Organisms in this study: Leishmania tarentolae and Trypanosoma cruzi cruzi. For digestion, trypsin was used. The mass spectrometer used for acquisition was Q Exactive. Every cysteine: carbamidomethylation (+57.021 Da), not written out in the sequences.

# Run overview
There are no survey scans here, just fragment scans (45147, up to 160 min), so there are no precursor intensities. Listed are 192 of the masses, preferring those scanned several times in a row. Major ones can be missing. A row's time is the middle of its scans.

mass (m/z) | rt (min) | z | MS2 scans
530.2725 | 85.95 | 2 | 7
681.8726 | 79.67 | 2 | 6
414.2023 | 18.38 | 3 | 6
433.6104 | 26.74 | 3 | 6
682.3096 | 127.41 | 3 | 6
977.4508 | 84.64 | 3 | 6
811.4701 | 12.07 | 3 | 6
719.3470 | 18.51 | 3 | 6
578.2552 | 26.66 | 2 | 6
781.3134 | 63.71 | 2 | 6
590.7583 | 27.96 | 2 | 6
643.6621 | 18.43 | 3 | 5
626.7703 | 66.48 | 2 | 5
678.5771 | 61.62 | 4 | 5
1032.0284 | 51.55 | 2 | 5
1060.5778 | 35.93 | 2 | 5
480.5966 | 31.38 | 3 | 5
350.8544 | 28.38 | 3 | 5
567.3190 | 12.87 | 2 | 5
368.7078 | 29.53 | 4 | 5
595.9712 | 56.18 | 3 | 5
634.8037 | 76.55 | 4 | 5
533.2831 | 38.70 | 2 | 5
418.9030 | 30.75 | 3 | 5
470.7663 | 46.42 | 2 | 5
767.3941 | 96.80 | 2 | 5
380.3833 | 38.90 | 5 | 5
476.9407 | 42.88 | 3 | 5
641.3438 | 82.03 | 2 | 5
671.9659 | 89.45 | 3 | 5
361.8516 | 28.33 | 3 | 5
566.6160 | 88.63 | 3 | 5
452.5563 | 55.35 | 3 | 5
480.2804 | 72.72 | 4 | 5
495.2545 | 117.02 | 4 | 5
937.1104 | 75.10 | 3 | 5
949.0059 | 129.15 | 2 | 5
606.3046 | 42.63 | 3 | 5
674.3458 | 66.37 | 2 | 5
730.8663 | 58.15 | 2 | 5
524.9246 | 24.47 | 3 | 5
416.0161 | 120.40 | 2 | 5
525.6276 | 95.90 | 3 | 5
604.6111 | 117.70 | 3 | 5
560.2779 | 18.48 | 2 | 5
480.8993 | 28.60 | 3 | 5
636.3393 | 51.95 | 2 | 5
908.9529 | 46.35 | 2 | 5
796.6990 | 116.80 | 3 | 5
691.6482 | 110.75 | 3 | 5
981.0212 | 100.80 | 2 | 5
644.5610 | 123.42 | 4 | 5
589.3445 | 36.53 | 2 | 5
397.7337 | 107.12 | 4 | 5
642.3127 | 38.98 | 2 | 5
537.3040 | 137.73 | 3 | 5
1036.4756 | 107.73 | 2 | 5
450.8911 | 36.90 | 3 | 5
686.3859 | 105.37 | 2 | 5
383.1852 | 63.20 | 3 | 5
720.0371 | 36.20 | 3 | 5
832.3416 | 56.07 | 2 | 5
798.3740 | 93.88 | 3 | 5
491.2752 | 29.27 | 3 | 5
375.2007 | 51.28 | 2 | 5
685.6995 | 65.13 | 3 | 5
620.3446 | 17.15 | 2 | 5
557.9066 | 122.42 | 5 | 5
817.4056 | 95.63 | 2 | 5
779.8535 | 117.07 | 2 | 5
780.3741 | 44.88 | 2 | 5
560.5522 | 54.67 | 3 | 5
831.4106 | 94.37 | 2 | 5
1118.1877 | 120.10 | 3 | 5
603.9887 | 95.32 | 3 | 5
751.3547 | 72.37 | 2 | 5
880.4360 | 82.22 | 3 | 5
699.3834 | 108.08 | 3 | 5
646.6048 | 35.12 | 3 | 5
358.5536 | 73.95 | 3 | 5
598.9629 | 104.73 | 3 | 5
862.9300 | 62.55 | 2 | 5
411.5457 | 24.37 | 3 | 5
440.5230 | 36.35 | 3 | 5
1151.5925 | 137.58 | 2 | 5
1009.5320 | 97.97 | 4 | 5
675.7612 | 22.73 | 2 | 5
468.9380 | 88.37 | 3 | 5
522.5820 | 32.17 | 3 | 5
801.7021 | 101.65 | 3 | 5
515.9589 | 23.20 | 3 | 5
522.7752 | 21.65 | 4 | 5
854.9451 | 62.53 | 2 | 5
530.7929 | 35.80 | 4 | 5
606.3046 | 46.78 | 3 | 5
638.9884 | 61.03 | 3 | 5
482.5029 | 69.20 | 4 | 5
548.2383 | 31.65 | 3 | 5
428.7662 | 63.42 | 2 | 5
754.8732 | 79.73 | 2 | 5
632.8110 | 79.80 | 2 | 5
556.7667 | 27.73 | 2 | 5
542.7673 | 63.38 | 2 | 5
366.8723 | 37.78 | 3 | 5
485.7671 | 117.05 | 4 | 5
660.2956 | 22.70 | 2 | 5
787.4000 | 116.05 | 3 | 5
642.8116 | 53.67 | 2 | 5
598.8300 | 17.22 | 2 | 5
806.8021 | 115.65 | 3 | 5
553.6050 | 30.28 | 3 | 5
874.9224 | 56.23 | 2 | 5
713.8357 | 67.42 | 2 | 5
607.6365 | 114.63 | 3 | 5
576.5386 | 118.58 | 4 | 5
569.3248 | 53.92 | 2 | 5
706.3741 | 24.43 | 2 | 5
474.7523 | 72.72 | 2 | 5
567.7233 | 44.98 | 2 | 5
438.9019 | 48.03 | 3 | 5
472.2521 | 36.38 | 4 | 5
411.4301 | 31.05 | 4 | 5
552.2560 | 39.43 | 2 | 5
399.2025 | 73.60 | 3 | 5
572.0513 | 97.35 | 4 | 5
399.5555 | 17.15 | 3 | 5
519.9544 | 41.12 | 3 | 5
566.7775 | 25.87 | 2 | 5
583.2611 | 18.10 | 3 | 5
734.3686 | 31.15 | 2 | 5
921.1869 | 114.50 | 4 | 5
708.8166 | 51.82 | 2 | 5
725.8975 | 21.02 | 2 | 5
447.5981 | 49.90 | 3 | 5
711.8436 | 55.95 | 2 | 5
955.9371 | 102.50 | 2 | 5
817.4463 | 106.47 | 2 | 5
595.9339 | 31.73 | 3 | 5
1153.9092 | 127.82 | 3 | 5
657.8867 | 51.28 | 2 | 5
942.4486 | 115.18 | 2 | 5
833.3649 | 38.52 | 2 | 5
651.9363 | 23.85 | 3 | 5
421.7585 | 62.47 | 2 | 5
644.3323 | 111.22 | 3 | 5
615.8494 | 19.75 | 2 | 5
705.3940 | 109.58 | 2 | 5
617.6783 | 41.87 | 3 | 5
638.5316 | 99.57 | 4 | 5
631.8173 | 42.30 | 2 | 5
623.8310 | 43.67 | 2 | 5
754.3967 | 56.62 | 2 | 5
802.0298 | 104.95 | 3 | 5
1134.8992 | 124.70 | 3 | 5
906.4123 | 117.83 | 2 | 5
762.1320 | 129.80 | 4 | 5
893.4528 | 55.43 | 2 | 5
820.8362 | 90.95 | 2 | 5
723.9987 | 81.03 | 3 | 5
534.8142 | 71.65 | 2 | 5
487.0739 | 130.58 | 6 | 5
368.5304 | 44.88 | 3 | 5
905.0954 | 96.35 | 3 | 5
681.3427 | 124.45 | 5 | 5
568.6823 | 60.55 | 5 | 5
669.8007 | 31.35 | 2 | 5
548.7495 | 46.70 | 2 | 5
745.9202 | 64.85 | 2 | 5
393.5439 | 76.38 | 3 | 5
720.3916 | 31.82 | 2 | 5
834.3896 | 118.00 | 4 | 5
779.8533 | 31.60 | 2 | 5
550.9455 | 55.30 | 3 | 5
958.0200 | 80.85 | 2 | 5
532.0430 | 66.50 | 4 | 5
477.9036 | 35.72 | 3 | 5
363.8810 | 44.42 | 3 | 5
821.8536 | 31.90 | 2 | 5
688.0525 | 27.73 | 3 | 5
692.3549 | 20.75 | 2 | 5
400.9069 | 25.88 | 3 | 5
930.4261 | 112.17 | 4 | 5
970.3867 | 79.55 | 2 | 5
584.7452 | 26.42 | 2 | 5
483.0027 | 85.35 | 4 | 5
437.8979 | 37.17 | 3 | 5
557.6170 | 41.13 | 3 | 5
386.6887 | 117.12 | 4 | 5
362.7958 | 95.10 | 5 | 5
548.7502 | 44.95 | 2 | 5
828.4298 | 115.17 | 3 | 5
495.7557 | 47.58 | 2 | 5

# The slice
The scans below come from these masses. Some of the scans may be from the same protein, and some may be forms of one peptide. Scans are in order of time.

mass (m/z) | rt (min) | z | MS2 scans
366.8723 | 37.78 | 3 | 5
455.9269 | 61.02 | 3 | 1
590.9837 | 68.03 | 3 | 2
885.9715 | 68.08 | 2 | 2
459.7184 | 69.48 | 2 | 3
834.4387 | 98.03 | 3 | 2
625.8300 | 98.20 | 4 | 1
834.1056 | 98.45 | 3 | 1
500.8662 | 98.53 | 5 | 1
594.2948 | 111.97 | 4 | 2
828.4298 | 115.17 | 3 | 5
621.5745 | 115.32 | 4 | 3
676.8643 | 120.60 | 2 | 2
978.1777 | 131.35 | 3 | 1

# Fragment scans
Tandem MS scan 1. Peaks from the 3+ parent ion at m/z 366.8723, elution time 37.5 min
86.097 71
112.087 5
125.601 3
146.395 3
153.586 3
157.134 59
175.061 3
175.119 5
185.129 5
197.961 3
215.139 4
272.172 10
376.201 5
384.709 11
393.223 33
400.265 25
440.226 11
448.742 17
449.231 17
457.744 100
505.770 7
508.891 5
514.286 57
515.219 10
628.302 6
Identified fragments: none made
Candidates: no reliable match

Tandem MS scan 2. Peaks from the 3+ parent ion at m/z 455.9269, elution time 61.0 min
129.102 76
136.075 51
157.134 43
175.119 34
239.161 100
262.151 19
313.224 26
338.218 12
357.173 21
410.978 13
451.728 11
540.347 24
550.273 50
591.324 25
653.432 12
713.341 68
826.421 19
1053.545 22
Identified fragments:
136.08 → immonium Y
157.13 → a2
175.12 → y1
313.22 → b3
357.17 → y5++
540.35 → b5
550.27 → y4
591.32 → y9++
653.43 → b6
713.34 → y5
826.42 → y6
1053.55 → y8
Candidates:
1. ALKNLLYSCKR (prob. 99%)

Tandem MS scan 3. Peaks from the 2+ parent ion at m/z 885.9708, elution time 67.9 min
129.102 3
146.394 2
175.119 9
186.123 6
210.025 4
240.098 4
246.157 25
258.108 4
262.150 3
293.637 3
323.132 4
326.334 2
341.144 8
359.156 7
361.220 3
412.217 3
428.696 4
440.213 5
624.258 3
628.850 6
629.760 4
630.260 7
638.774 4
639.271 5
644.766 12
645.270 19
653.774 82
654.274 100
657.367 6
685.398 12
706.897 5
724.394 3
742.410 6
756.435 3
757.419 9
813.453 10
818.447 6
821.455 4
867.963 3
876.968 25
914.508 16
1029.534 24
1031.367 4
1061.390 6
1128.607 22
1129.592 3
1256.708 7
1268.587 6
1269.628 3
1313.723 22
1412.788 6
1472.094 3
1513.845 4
Identified fragments:
175.12 → y1
186.12 → internal-GK
240.10 → b2-H2O
258.11 → b2
262.15 → y2
341.14 → b3-H2O
359.16 → b3
361.22 → y3
440.21 → b4-H2O
628.85 → y12++
657.37 → y13++
685.40 → y6
706.90 → y14++
724.39 → b7-H2O
742.41 → b7
756.44 → y7
757.42 → y15++
813.45 → y8
821.46 → y16++
876.97 → precursor-H2O++
914.51 → y9
1029.53 → y10
1128.61 → y11
1256.71 → y12
1313.72 → y13
1412.79 → y14
1513.85 → y15
Candidates:
1. EQTVGKVDTGAPNIVSR (prob. 99%)

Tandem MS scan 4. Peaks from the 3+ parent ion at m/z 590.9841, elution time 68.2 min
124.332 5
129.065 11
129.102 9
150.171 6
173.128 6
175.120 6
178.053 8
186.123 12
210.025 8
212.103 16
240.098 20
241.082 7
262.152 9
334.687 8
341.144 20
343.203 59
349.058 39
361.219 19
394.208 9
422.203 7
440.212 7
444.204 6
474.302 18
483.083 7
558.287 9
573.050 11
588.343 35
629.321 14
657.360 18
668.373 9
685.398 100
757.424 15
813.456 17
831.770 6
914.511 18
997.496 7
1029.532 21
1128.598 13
The same neutral mass as scan 3, in a different charge state and at about the same time. The peaks in common include that scan's y3, y6, y8, y9, y10, y11, y13++ and y15++.
Identified fragments:
129.07 → internal-GA
175.12 → y1
186.12 → internal-GK
212.10 → internal-PN
240.10 → b2-H2O
241.08 → b2-NH3
262.15 → y2
334.69 → y6-NH3++
341.14 → b3-H2O
343.20 → y6++
361.22 → y3
440.21 → b4-H2O
474.30 → y4
588.34 → y5
657.36 → y13++
668.37 → y6-NH3
685.40 → y6
757.42 → y15++
813.46 → y8
914.51 → y9
997.50 → b10-H2O
1029.53 → y10
1128.60 → y11
Candidates:
1. EQTVGKVDTGAPNIVSR (prob. 99%)

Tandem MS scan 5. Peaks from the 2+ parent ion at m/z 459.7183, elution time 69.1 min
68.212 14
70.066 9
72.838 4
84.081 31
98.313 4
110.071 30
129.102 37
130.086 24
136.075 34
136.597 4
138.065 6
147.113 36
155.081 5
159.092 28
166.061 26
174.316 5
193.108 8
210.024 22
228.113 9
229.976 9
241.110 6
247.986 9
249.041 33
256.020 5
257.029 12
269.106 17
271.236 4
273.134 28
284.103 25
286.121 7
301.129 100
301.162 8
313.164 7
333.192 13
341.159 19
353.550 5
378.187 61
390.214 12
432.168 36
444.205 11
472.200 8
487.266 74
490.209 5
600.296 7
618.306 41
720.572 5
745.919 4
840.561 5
Identified fragments:
70.07 → immonium P
84.08 → immonium K-NH3
110.07 → immonium H
129.10 → y1-H2O
130.09 → y1-NH3
136.08 → immonium Y
147.11 → y1
155.08 → internal-PG
159.09 → immonium W
241.11 → internal-HM-CO
269.11 → internal-HM
273.13 → a2
286.12 → internal-MPG
301.13 → b2
333.19 → y2
341.16 → internal-PGW
378.19 → y6++
390.21 → y3
432.17 → b3
472.20 → internal-MPGW
487.27 → y4
618.31 → y5
Candidates:
1. YHMPGWK (prob. 99%)

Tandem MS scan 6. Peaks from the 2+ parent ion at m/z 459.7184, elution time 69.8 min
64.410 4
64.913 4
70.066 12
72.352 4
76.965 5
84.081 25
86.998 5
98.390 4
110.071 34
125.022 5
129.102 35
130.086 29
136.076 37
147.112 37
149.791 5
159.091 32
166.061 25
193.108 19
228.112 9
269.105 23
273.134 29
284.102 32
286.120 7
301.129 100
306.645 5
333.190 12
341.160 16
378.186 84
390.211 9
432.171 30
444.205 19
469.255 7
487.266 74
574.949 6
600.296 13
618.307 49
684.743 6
Same precursor as scan 5. Recurring here: scan 5's b2, b3, y1, y2, y3, y4, y5 and y6++.
Identified fragments:
70.07 → immonium P
84.08 → immonium K-NH3
110.07 → immonium H
129.10 → y1-H2O
130.09 → y1-NH3
136.08 → immonium Y
147.11 → y1
159.09 → immonium W
269.11 → internal-HM
273.13 → a2
286.12 → internal-MPG
301.13 → b2
333.19 → y2
341.16 → internal-PGW
378.19 → y6++
390.21 → y3
432.17 → b3
469.26 → y4-H2O
487.27 → y4
618.31 → y5
Candidates:
1. YHMPGWK (prob. 99%)

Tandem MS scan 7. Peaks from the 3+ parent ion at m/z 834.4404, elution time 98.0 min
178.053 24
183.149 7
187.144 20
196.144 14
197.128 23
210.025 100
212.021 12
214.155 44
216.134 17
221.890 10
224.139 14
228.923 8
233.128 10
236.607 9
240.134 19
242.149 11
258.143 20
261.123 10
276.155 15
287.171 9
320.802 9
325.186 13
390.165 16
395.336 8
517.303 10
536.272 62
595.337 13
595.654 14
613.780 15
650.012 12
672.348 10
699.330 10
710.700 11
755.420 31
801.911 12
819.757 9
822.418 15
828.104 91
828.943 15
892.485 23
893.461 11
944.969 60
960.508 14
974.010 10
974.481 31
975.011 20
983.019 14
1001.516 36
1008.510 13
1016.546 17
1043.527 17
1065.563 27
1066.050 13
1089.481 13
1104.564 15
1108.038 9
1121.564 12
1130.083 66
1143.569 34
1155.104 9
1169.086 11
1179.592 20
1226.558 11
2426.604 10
Identified fragments:
214.16 → a2
224.14 → b2-H2O
233.13 → internal-YP-CO
242.15 → b2
258.14 → y2-H2O
261.12 → internal-YP
276.16 → y2
390.17 → internal-PYE
536.27 → y4
595.34 → b5-NH3
613.78 → y9++
699.33 → y5
755.42 → b13-NH3++
828.10 → precursor-H2O+++
828.94 → b14-NH3++
892.49 → b15-H2O++
944.97 → y15++
974.01 → b16-H2O++
983.02 → b16++
1001.52 → y16++
1065.56 → y17++
1089.48 → y8
1104.56 → b18-NH3++
1121.56 → y18-NH3++
1130.08 → y18++
1169.09 → b19-NH3++
1226.56 → y9
Candidates:
1. QIEKLPRPQALHDFQYPYEK isolated at M+1 (prob. 99%)

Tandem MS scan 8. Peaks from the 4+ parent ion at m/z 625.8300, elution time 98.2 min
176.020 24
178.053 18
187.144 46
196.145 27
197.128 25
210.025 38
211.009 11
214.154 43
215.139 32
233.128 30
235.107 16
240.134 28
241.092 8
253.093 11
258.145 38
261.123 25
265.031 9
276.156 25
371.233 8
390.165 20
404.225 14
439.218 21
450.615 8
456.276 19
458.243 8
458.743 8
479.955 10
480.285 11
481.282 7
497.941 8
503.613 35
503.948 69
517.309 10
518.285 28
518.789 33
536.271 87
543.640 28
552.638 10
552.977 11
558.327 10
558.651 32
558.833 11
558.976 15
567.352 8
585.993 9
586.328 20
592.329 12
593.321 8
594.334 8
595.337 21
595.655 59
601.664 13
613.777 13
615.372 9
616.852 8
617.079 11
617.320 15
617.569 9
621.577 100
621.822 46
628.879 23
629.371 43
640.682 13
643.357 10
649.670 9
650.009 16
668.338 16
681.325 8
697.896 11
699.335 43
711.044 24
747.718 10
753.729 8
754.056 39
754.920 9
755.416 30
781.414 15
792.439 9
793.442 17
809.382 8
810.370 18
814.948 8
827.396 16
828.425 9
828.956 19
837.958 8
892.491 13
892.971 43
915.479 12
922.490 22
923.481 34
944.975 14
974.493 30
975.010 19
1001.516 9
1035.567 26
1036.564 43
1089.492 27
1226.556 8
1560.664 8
Identified fragments:
214.15 → a2
258.15 → y2-H2O
276.16 → y2
371.23 → internal-IEK
390.17 → internal-PYE
439.22 → y3
481.28 → b4-H2O
536.27 → y4
558.65 → b14+++
595.34 → b5-NH3
613.78 → y9++
621.58 → precursor-NH3++++
621.82 → precursor-NH3++++ iso1
628.88 → b11-H2O++
629.37 → b11-NH3++
681.33 → y5-H2O
697.90 → b12-NH3++
699.34 → y5
753.73 → y18+++
754.92 → b13-H2O++
755.42 → b13-NH3++
809.38 → y6-H2O
810.37 → y6-NH3
827.40 → y6
828.96 → b14-NH3++
892.49 → b15-H2O++
892.97 → b15-NH3++
944.98 → y15++
974.49 → b16-NH3++
1001.52 → y16++
1089.49 → y8
1226.56 → y9
Candidates:
1. QIEKLPRPQALHDFQYPYEK (prob. 99%)

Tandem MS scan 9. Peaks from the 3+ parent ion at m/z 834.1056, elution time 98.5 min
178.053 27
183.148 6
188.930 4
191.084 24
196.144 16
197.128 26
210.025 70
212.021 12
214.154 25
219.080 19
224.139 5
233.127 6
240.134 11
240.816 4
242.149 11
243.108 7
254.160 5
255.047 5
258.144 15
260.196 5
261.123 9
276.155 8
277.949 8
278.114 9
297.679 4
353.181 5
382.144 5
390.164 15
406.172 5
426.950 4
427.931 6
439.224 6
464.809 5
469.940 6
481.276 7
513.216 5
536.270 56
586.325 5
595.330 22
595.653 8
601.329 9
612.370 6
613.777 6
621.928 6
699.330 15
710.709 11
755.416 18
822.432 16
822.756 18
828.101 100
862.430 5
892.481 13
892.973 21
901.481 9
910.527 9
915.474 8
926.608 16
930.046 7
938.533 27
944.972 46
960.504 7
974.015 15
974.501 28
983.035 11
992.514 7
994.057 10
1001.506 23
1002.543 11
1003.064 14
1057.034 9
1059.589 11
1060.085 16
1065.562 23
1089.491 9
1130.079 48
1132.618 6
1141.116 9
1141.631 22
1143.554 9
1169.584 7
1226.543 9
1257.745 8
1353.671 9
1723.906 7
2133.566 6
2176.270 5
Same neutral mass as scan 8, at another charge and at about the same time. The peaks in common include that scan's y3, y4, y5, y8, y9, y9++, y15++ and y16++.
Identified fragments:
214.15 → a2
224.14 → b2-H2O
233.13 → internal-YP-CO
242.15 → b2
254.16 → internal-PR
258.14 → y2-H2O
261.12 → internal-YP
276.16 → y2
297.68 → b5-H2O++
353.18 → b3-H2O
390.16 → internal-PYE
439.22 → y3
481.28 → b4-H2O
536.27 → y4
612.37 → b5
613.78 → y9++
699.33 → y5
710.71 → y17+++
755.42 → b13-NH3++
828.10 → precursor-H2O+++
892.48 → b15-H2O++
892.97 → b15-NH3++
901.48 → b15++
944.97 → y15++
974.02 → b16-H2O++
974.50 → b16-NH3++
983.04 → b16++
992.51 → y16-H2O++
1001.51 → y16++
1057.03 → y17-NH3++
1065.56 → y17++
1089.49 → y8
1130.08 → y18++
1226.54 → y9
1257.75 → b11-NH3
Candidates:
1. QIEKLPRPQALHDFQYPYEK (prob. 99%)

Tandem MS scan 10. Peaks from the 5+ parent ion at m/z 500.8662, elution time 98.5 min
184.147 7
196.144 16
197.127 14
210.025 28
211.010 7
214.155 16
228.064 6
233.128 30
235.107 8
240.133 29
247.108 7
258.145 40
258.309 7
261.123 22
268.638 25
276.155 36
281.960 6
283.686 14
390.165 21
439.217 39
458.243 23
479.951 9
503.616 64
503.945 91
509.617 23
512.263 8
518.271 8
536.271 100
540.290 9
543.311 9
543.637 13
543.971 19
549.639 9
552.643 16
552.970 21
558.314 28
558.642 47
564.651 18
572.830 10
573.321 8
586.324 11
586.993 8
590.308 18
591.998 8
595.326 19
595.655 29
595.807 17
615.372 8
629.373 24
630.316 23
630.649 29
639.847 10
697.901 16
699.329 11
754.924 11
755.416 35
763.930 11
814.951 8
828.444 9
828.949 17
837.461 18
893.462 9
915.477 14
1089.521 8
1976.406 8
Same neutral mass as scan 9, at another charge and at about the same time. The peaks in common include scan 9's y2, y3, y4 and y5.
Identified fragments:
214.16 → a2
258.15 → y2-H2O
268.64 → y4++
276.16 → y2
390.17 → internal-PYE
439.22 → y3
509.62 → b13+++
536.27 → y4
558.64 → b14+++
572.83 → b10-NH3++
629.37 → b11-NH3++
630.32 → y15+++
630.65 → y15+++ iso1
697.90 → b12-NH3++
699.33 → y5
754.92 → b13-H2O++
755.42 → b13-NH3++
763.93 → b13++
828.44 → b14-H2O++
828.95 → b14-NH3++
837.46 → b14++
Candidates:
1. QIEKLPRPQALHDFQYPYEK (prob. 90%)

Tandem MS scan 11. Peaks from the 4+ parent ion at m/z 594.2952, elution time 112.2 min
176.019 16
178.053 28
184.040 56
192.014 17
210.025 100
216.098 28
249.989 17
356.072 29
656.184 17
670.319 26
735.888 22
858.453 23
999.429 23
Identified fragments:
216.10 → b2
670.32 → y6
858.45 → y15++
999.43 → y9
Candidates:
1. TNAENEFVTIKKDVDGAYMTK (prob. 60%)

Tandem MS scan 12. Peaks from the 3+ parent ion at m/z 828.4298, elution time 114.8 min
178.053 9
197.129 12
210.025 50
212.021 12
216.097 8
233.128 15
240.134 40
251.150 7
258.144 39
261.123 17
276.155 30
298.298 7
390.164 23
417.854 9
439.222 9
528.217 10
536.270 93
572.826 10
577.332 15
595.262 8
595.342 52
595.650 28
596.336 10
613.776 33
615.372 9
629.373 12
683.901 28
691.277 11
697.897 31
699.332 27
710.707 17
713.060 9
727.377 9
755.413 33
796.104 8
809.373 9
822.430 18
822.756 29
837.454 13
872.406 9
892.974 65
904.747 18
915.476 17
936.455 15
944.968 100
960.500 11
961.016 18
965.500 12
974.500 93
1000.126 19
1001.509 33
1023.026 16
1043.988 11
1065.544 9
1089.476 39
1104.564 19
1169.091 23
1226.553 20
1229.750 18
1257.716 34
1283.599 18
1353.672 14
Relative to scan 8, the neutral mass is about 17.02 Da lighter. Shared peaks include scan 8's y3, y4, y5, y8, y9, y9++, y15++ and y16++.
Identified fragments:
197.13 → a2
233.13 → internal-YP-CO
251.15 → internal-LH
258.14 → y2-H2O
261.12 → internal-YP
276.16 → y2
390.16 → internal-PYE
439.22 → y3
528.22 → internal-HDFQ
536.27 → y4
572.83 → b10++
577.33 → b5-H2O
595.34 → b5
613.78 → y9++
629.37 → b11++
697.90 → b12++
699.33 → y5
710.71 → y17+++
755.41 → b13++
809.37 → y6-H2O
822.43 → precursor-H2O+++
822.76 → precursor-NH3+++
892.97 → b15++
936.46 → y15-NH3++
944.97 → y15++
965.50 → b16-H2O++
974.50 → b16++
1001.51 → y16++
1023.03 → b17++
1065.54 → y17++
1089.48 → y8
1104.56 → b18++
1169.09 → b19++
1226.55 → y9
1257.72 → b11
Candidates:
1. (-17.03)-QIEKLPRPQALHDFQYPYEK (prob. 98%)

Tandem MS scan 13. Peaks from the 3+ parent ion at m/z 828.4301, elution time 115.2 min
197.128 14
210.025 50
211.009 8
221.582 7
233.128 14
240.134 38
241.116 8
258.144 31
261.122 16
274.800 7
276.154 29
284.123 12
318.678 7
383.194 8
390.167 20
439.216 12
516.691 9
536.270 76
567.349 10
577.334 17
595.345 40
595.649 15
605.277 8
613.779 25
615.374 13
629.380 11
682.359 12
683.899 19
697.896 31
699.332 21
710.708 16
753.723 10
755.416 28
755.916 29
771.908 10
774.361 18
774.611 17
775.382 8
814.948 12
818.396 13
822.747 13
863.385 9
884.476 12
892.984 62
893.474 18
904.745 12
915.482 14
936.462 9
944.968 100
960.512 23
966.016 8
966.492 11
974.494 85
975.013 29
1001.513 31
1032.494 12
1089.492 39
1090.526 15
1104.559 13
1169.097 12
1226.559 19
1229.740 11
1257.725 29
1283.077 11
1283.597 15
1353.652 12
The same precursor as scan 12 and at about the same time. Recurring here: scan 12's y4, y5, y8, y9, y9++, y15++, y16++ and y17+++.
Identified fragments:
197.13 → a2
233.13 → internal-YP-CO
258.14 → y2-H2O
261.12 → internal-YP
276.15 → y2
390.17 → internal-PYE
439.22 → y3
536.27 → y4
567.35 → a5
577.33 → b5-H2O
595.35 → b5
613.78 → y9++
629.38 → b11++
697.90 → b12++
699.33 → y5
710.71 → y17+++
753.72 → y18+++
755.42 → b13++
755.92 → b13++ iso1
818.40 → y13++
822.75 → precursor-NH3+++
884.48 → b15-NH3++
892.98 → b15++
936.46 → y15-NH3++
944.97 → y15++
974.49 → b16++
1001.51 → y16++
1089.49 → y8
1104.56 → b18++
1169.10 → b19++
1226.56 → y9
1229.74 → a11
1257.73 → b11
Candidates:
1. (-17.03)-QIEKLPRPQALHDFQYPYEK (prob. 99%)

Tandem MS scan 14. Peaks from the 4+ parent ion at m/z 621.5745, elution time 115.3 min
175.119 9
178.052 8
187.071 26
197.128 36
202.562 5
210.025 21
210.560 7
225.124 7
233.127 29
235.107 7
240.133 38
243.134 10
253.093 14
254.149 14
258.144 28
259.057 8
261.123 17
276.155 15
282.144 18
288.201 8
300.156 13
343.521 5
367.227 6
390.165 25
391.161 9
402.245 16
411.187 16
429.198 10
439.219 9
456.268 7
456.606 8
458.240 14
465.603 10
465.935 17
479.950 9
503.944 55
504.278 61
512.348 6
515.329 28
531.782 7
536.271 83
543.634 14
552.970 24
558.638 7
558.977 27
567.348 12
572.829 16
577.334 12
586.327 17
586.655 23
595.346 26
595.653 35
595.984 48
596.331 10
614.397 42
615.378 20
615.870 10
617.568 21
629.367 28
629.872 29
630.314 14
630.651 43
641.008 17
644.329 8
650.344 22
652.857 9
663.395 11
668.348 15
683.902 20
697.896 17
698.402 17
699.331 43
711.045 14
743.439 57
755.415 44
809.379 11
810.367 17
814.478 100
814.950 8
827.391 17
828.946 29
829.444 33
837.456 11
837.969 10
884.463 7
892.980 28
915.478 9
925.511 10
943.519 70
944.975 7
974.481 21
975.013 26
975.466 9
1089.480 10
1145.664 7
The same neutral mass as scan 13, at another charge and at about the same time. Recurring here: scan 13's b13++, b15++, y2, y3, y4, y5, y8 and y15++.
Identified fragments:
197.13 → a2
225.12 → b2
258.14 → y2-H2O
276.16 → y2
390.17 → internal-PYE
391.16 → internal-DFQ
439.22 → y3
465.60 → b12+++
503.94 → b13+++
504.28 → b13+++ iso1
536.27 → y4
552.97 → b14+++
567.35 → a5
572.83 → b10++
577.33 → b5-H2O
595.35 → b5
595.65 → b15+++
595.98 → b15+++ iso1
629.37 → b11++
629.87 → b11++ iso1
630.31 → y15+++
663.40 → internal-PRPQAL
697.90 → b12++
698.40 → b12++ iso1
699.33 → y5
755.42 → b13++
809.38 → y6-H2O
810.37 → y6-NH3
827.39 → y6
828.95 → b14++
829.44 → b14++ iso1
884.46 → b15-NH3++
892.98 → b15++
944.98 → y15++
1089.48 → y8
Candidates:
1. (-17.03)-QIEKLPRPQALHDFQYPYEK (prob. 99%)

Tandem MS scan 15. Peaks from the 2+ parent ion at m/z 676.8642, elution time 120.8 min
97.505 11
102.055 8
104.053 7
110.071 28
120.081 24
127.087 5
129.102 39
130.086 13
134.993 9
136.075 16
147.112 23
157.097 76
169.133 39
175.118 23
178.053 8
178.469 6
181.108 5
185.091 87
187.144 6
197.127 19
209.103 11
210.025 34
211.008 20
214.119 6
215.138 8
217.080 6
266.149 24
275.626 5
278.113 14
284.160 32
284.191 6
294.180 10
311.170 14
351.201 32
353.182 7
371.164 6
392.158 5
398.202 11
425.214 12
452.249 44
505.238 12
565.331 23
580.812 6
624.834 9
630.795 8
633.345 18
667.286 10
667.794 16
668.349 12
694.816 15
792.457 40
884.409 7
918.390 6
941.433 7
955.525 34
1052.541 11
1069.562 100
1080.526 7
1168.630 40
Identified fragments:
120.08 → immonium F
129.10 → y1-H2O
130.09 → y1-NH3
136.08 → immonium Y
147.11 → y1
157.10 → a2
169.13 → internal-PV-CO
185.09 → b2
187.14 → internal-LT-CO
197.13 → internal-PV
214.12 → internal-VN
215.14 → internal-LT
266.15 → b3-H2O
278.11 → internal-NY
284.16 → b3
294.18 → y2
311.17 → internal-PVN
351.20 → y3
392.16 → internal-NYN
398.20 → b4
452.25 → y4
505.24 → internal-NYNL
565.33 → y5
624.83 → y11-NH3++
633.35 → y11++
668.35 → precursor-NH3++
792.46 → y7
955.53 → y8
1052.54 → y9-NH3
1069.56 → y9
1168.63 → y10
Candidates:
1. SPVNYNLLTGFK (prob. 99%)

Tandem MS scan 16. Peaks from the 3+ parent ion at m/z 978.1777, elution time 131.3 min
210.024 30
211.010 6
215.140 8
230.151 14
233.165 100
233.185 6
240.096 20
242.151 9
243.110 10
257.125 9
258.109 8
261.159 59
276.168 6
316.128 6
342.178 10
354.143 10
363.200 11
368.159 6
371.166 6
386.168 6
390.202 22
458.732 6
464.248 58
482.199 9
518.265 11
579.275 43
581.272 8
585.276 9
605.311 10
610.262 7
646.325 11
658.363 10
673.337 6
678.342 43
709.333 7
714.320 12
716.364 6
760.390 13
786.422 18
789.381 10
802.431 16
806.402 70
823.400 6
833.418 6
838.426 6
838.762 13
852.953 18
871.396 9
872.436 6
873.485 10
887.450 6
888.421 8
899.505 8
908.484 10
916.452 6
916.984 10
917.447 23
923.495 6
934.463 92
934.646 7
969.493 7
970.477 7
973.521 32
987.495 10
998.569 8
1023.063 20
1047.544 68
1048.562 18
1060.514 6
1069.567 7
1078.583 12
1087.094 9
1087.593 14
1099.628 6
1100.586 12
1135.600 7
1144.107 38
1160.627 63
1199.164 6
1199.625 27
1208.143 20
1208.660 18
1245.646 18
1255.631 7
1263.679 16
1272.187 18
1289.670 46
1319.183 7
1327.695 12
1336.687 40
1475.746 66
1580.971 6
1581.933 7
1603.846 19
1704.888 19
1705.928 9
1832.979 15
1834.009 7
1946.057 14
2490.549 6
Identified fragments:
230.15 → internal-TK
233.17 → a2
240.10 → internal-EQ-H2O
242.15 → internal-LQ
243.11 → internal-QN
257.13 → internal-QQ
258.11 → internal-EQ
261.16 → b2
276.17 → y2
316.13 → internal-WE
342.18 → internal-NQV
363.20 → y3
368.16 → internal-EQQ-H2O
371.17 → internal-QQN
386.17 → internal-EQQ
390.20 → b3
458.73 → y8-H2O++
464.25 → y4
518.27 → b4
579.28 → y5
646.33 → b5
678.34 → y6
789.38 → y7-NH3
802.43 → y13++
806.40 → y7
852.95 → y14++
871.40 → b7-NH3
888.42 → b7
916.45 → y8-H2O
916.98 → y15++
917.45 → y8-NH3
934.46 → y8
969.49 → b8-H2O
970.48 → b8-NH3
973.52 → y16++
987.50 → b8
1023.06 → y17++
1047.54 → y9
1078.58 → y18-NH3++
1087.09 → y18++
1087.59 → y18++ iso1
1100.59 → b9
1135.60 → y19-NH3++
1144.11 → y19++
1160.63 → y10
1199.63 → y20-NH3++
1208.14 → y20++
1272.19 → y21++
1289.67 → y11
1327.70 → y22-H2O++
1336.69 → y22++
1475.75 → y12
1603.85 → y13
1704.89 → y14
1832.98 → y15
1946.06 → y16
Candidates:
1. FLEQQNQVLQTKWELLQQVDTSTR (prob. 99%)

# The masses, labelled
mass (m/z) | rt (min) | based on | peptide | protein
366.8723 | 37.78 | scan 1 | no label | -
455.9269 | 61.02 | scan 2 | ALKNLLYSCKR | Putative ATP synthase F1, alpha subunit (A0A2V2V3X2)
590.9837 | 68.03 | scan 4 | EQTVGKVDTGAPNIVSR | Putative ATP synthase F1, alpha subunit (A0A2V2V3X2)
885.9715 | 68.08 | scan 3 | EQTVGKVDTGAPNIVSR | Putative ATP synthase F1, alpha subunit (A0A2V2V3X2)
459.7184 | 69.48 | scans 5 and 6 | YHMPGWK | Phosphatidylethanolamine-binding protein (A0A7J6Y9Z4)
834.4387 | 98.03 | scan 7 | QIEKLPRPQALHDFQYPYEK isolated at M+1 | Phosphatidylethanolamine-binding protein (A0A7J6Y9Z4)
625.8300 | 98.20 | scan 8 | QIEKLPRPQALHDFQYPYEK | Phosphatidylethanolamine-binding protein (A0A7J6Y9Z4)
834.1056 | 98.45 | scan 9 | QIEKLPRPQALHDFQYPYEK | Phosphatidylethanolamine-binding protein (A0A7J6Y9Z4)
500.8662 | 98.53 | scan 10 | QIEKLPRPQALHDFQYPYEK | Phosphatidylethanolamine-binding protein (A0A7J6Y9Z4)
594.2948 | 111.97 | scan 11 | TNAENEFVTIKKDVDGAYMTK (uncertain) | KRT1 of Homo sapiens (or a close relative), a contaminant, if the peptide is right
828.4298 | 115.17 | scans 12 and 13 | (-17.03)-QIEKLPRPQALHDFQYPYEK | Phosphatidylethanolamine-binding protein (A0A7J6Y9Z4)
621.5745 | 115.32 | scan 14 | (-17.03)-QIEKLPRPQALHDFQYPYEK | Phosphatidylethanolamine-binding protein (A0A7J6Y9Z4)
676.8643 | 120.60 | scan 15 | SPVNYNLLTGFK | Putative ATP synthase F1, alpha subunit (A0A2V2V3X2)
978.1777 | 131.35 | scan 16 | FLEQQNQVLQTKWELLQQVDTSTR | KRT1 of Homo sapiens (or a close relative), a contaminant

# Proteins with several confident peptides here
- Scans 2, 3, 4 and 15: 3 peptides of Putative ATP synthase F1, alpha subunit (C4B63_56g34, A0A2V2V3X2, Trypanosoma cruzi). These scans cover residues 154-182 and 566-576 of its 578 residues.
- Scans 5, 6, 7, 8, 9, 10, 12, 13 and 14: 2 peptides of Phosphatidylethanolamine-binding protein (ECC02_003669, A0A7J6Y9Z4, Trypanosoma cruzi). These scans cover residues 28-34 and 56-75 of its 490 residues.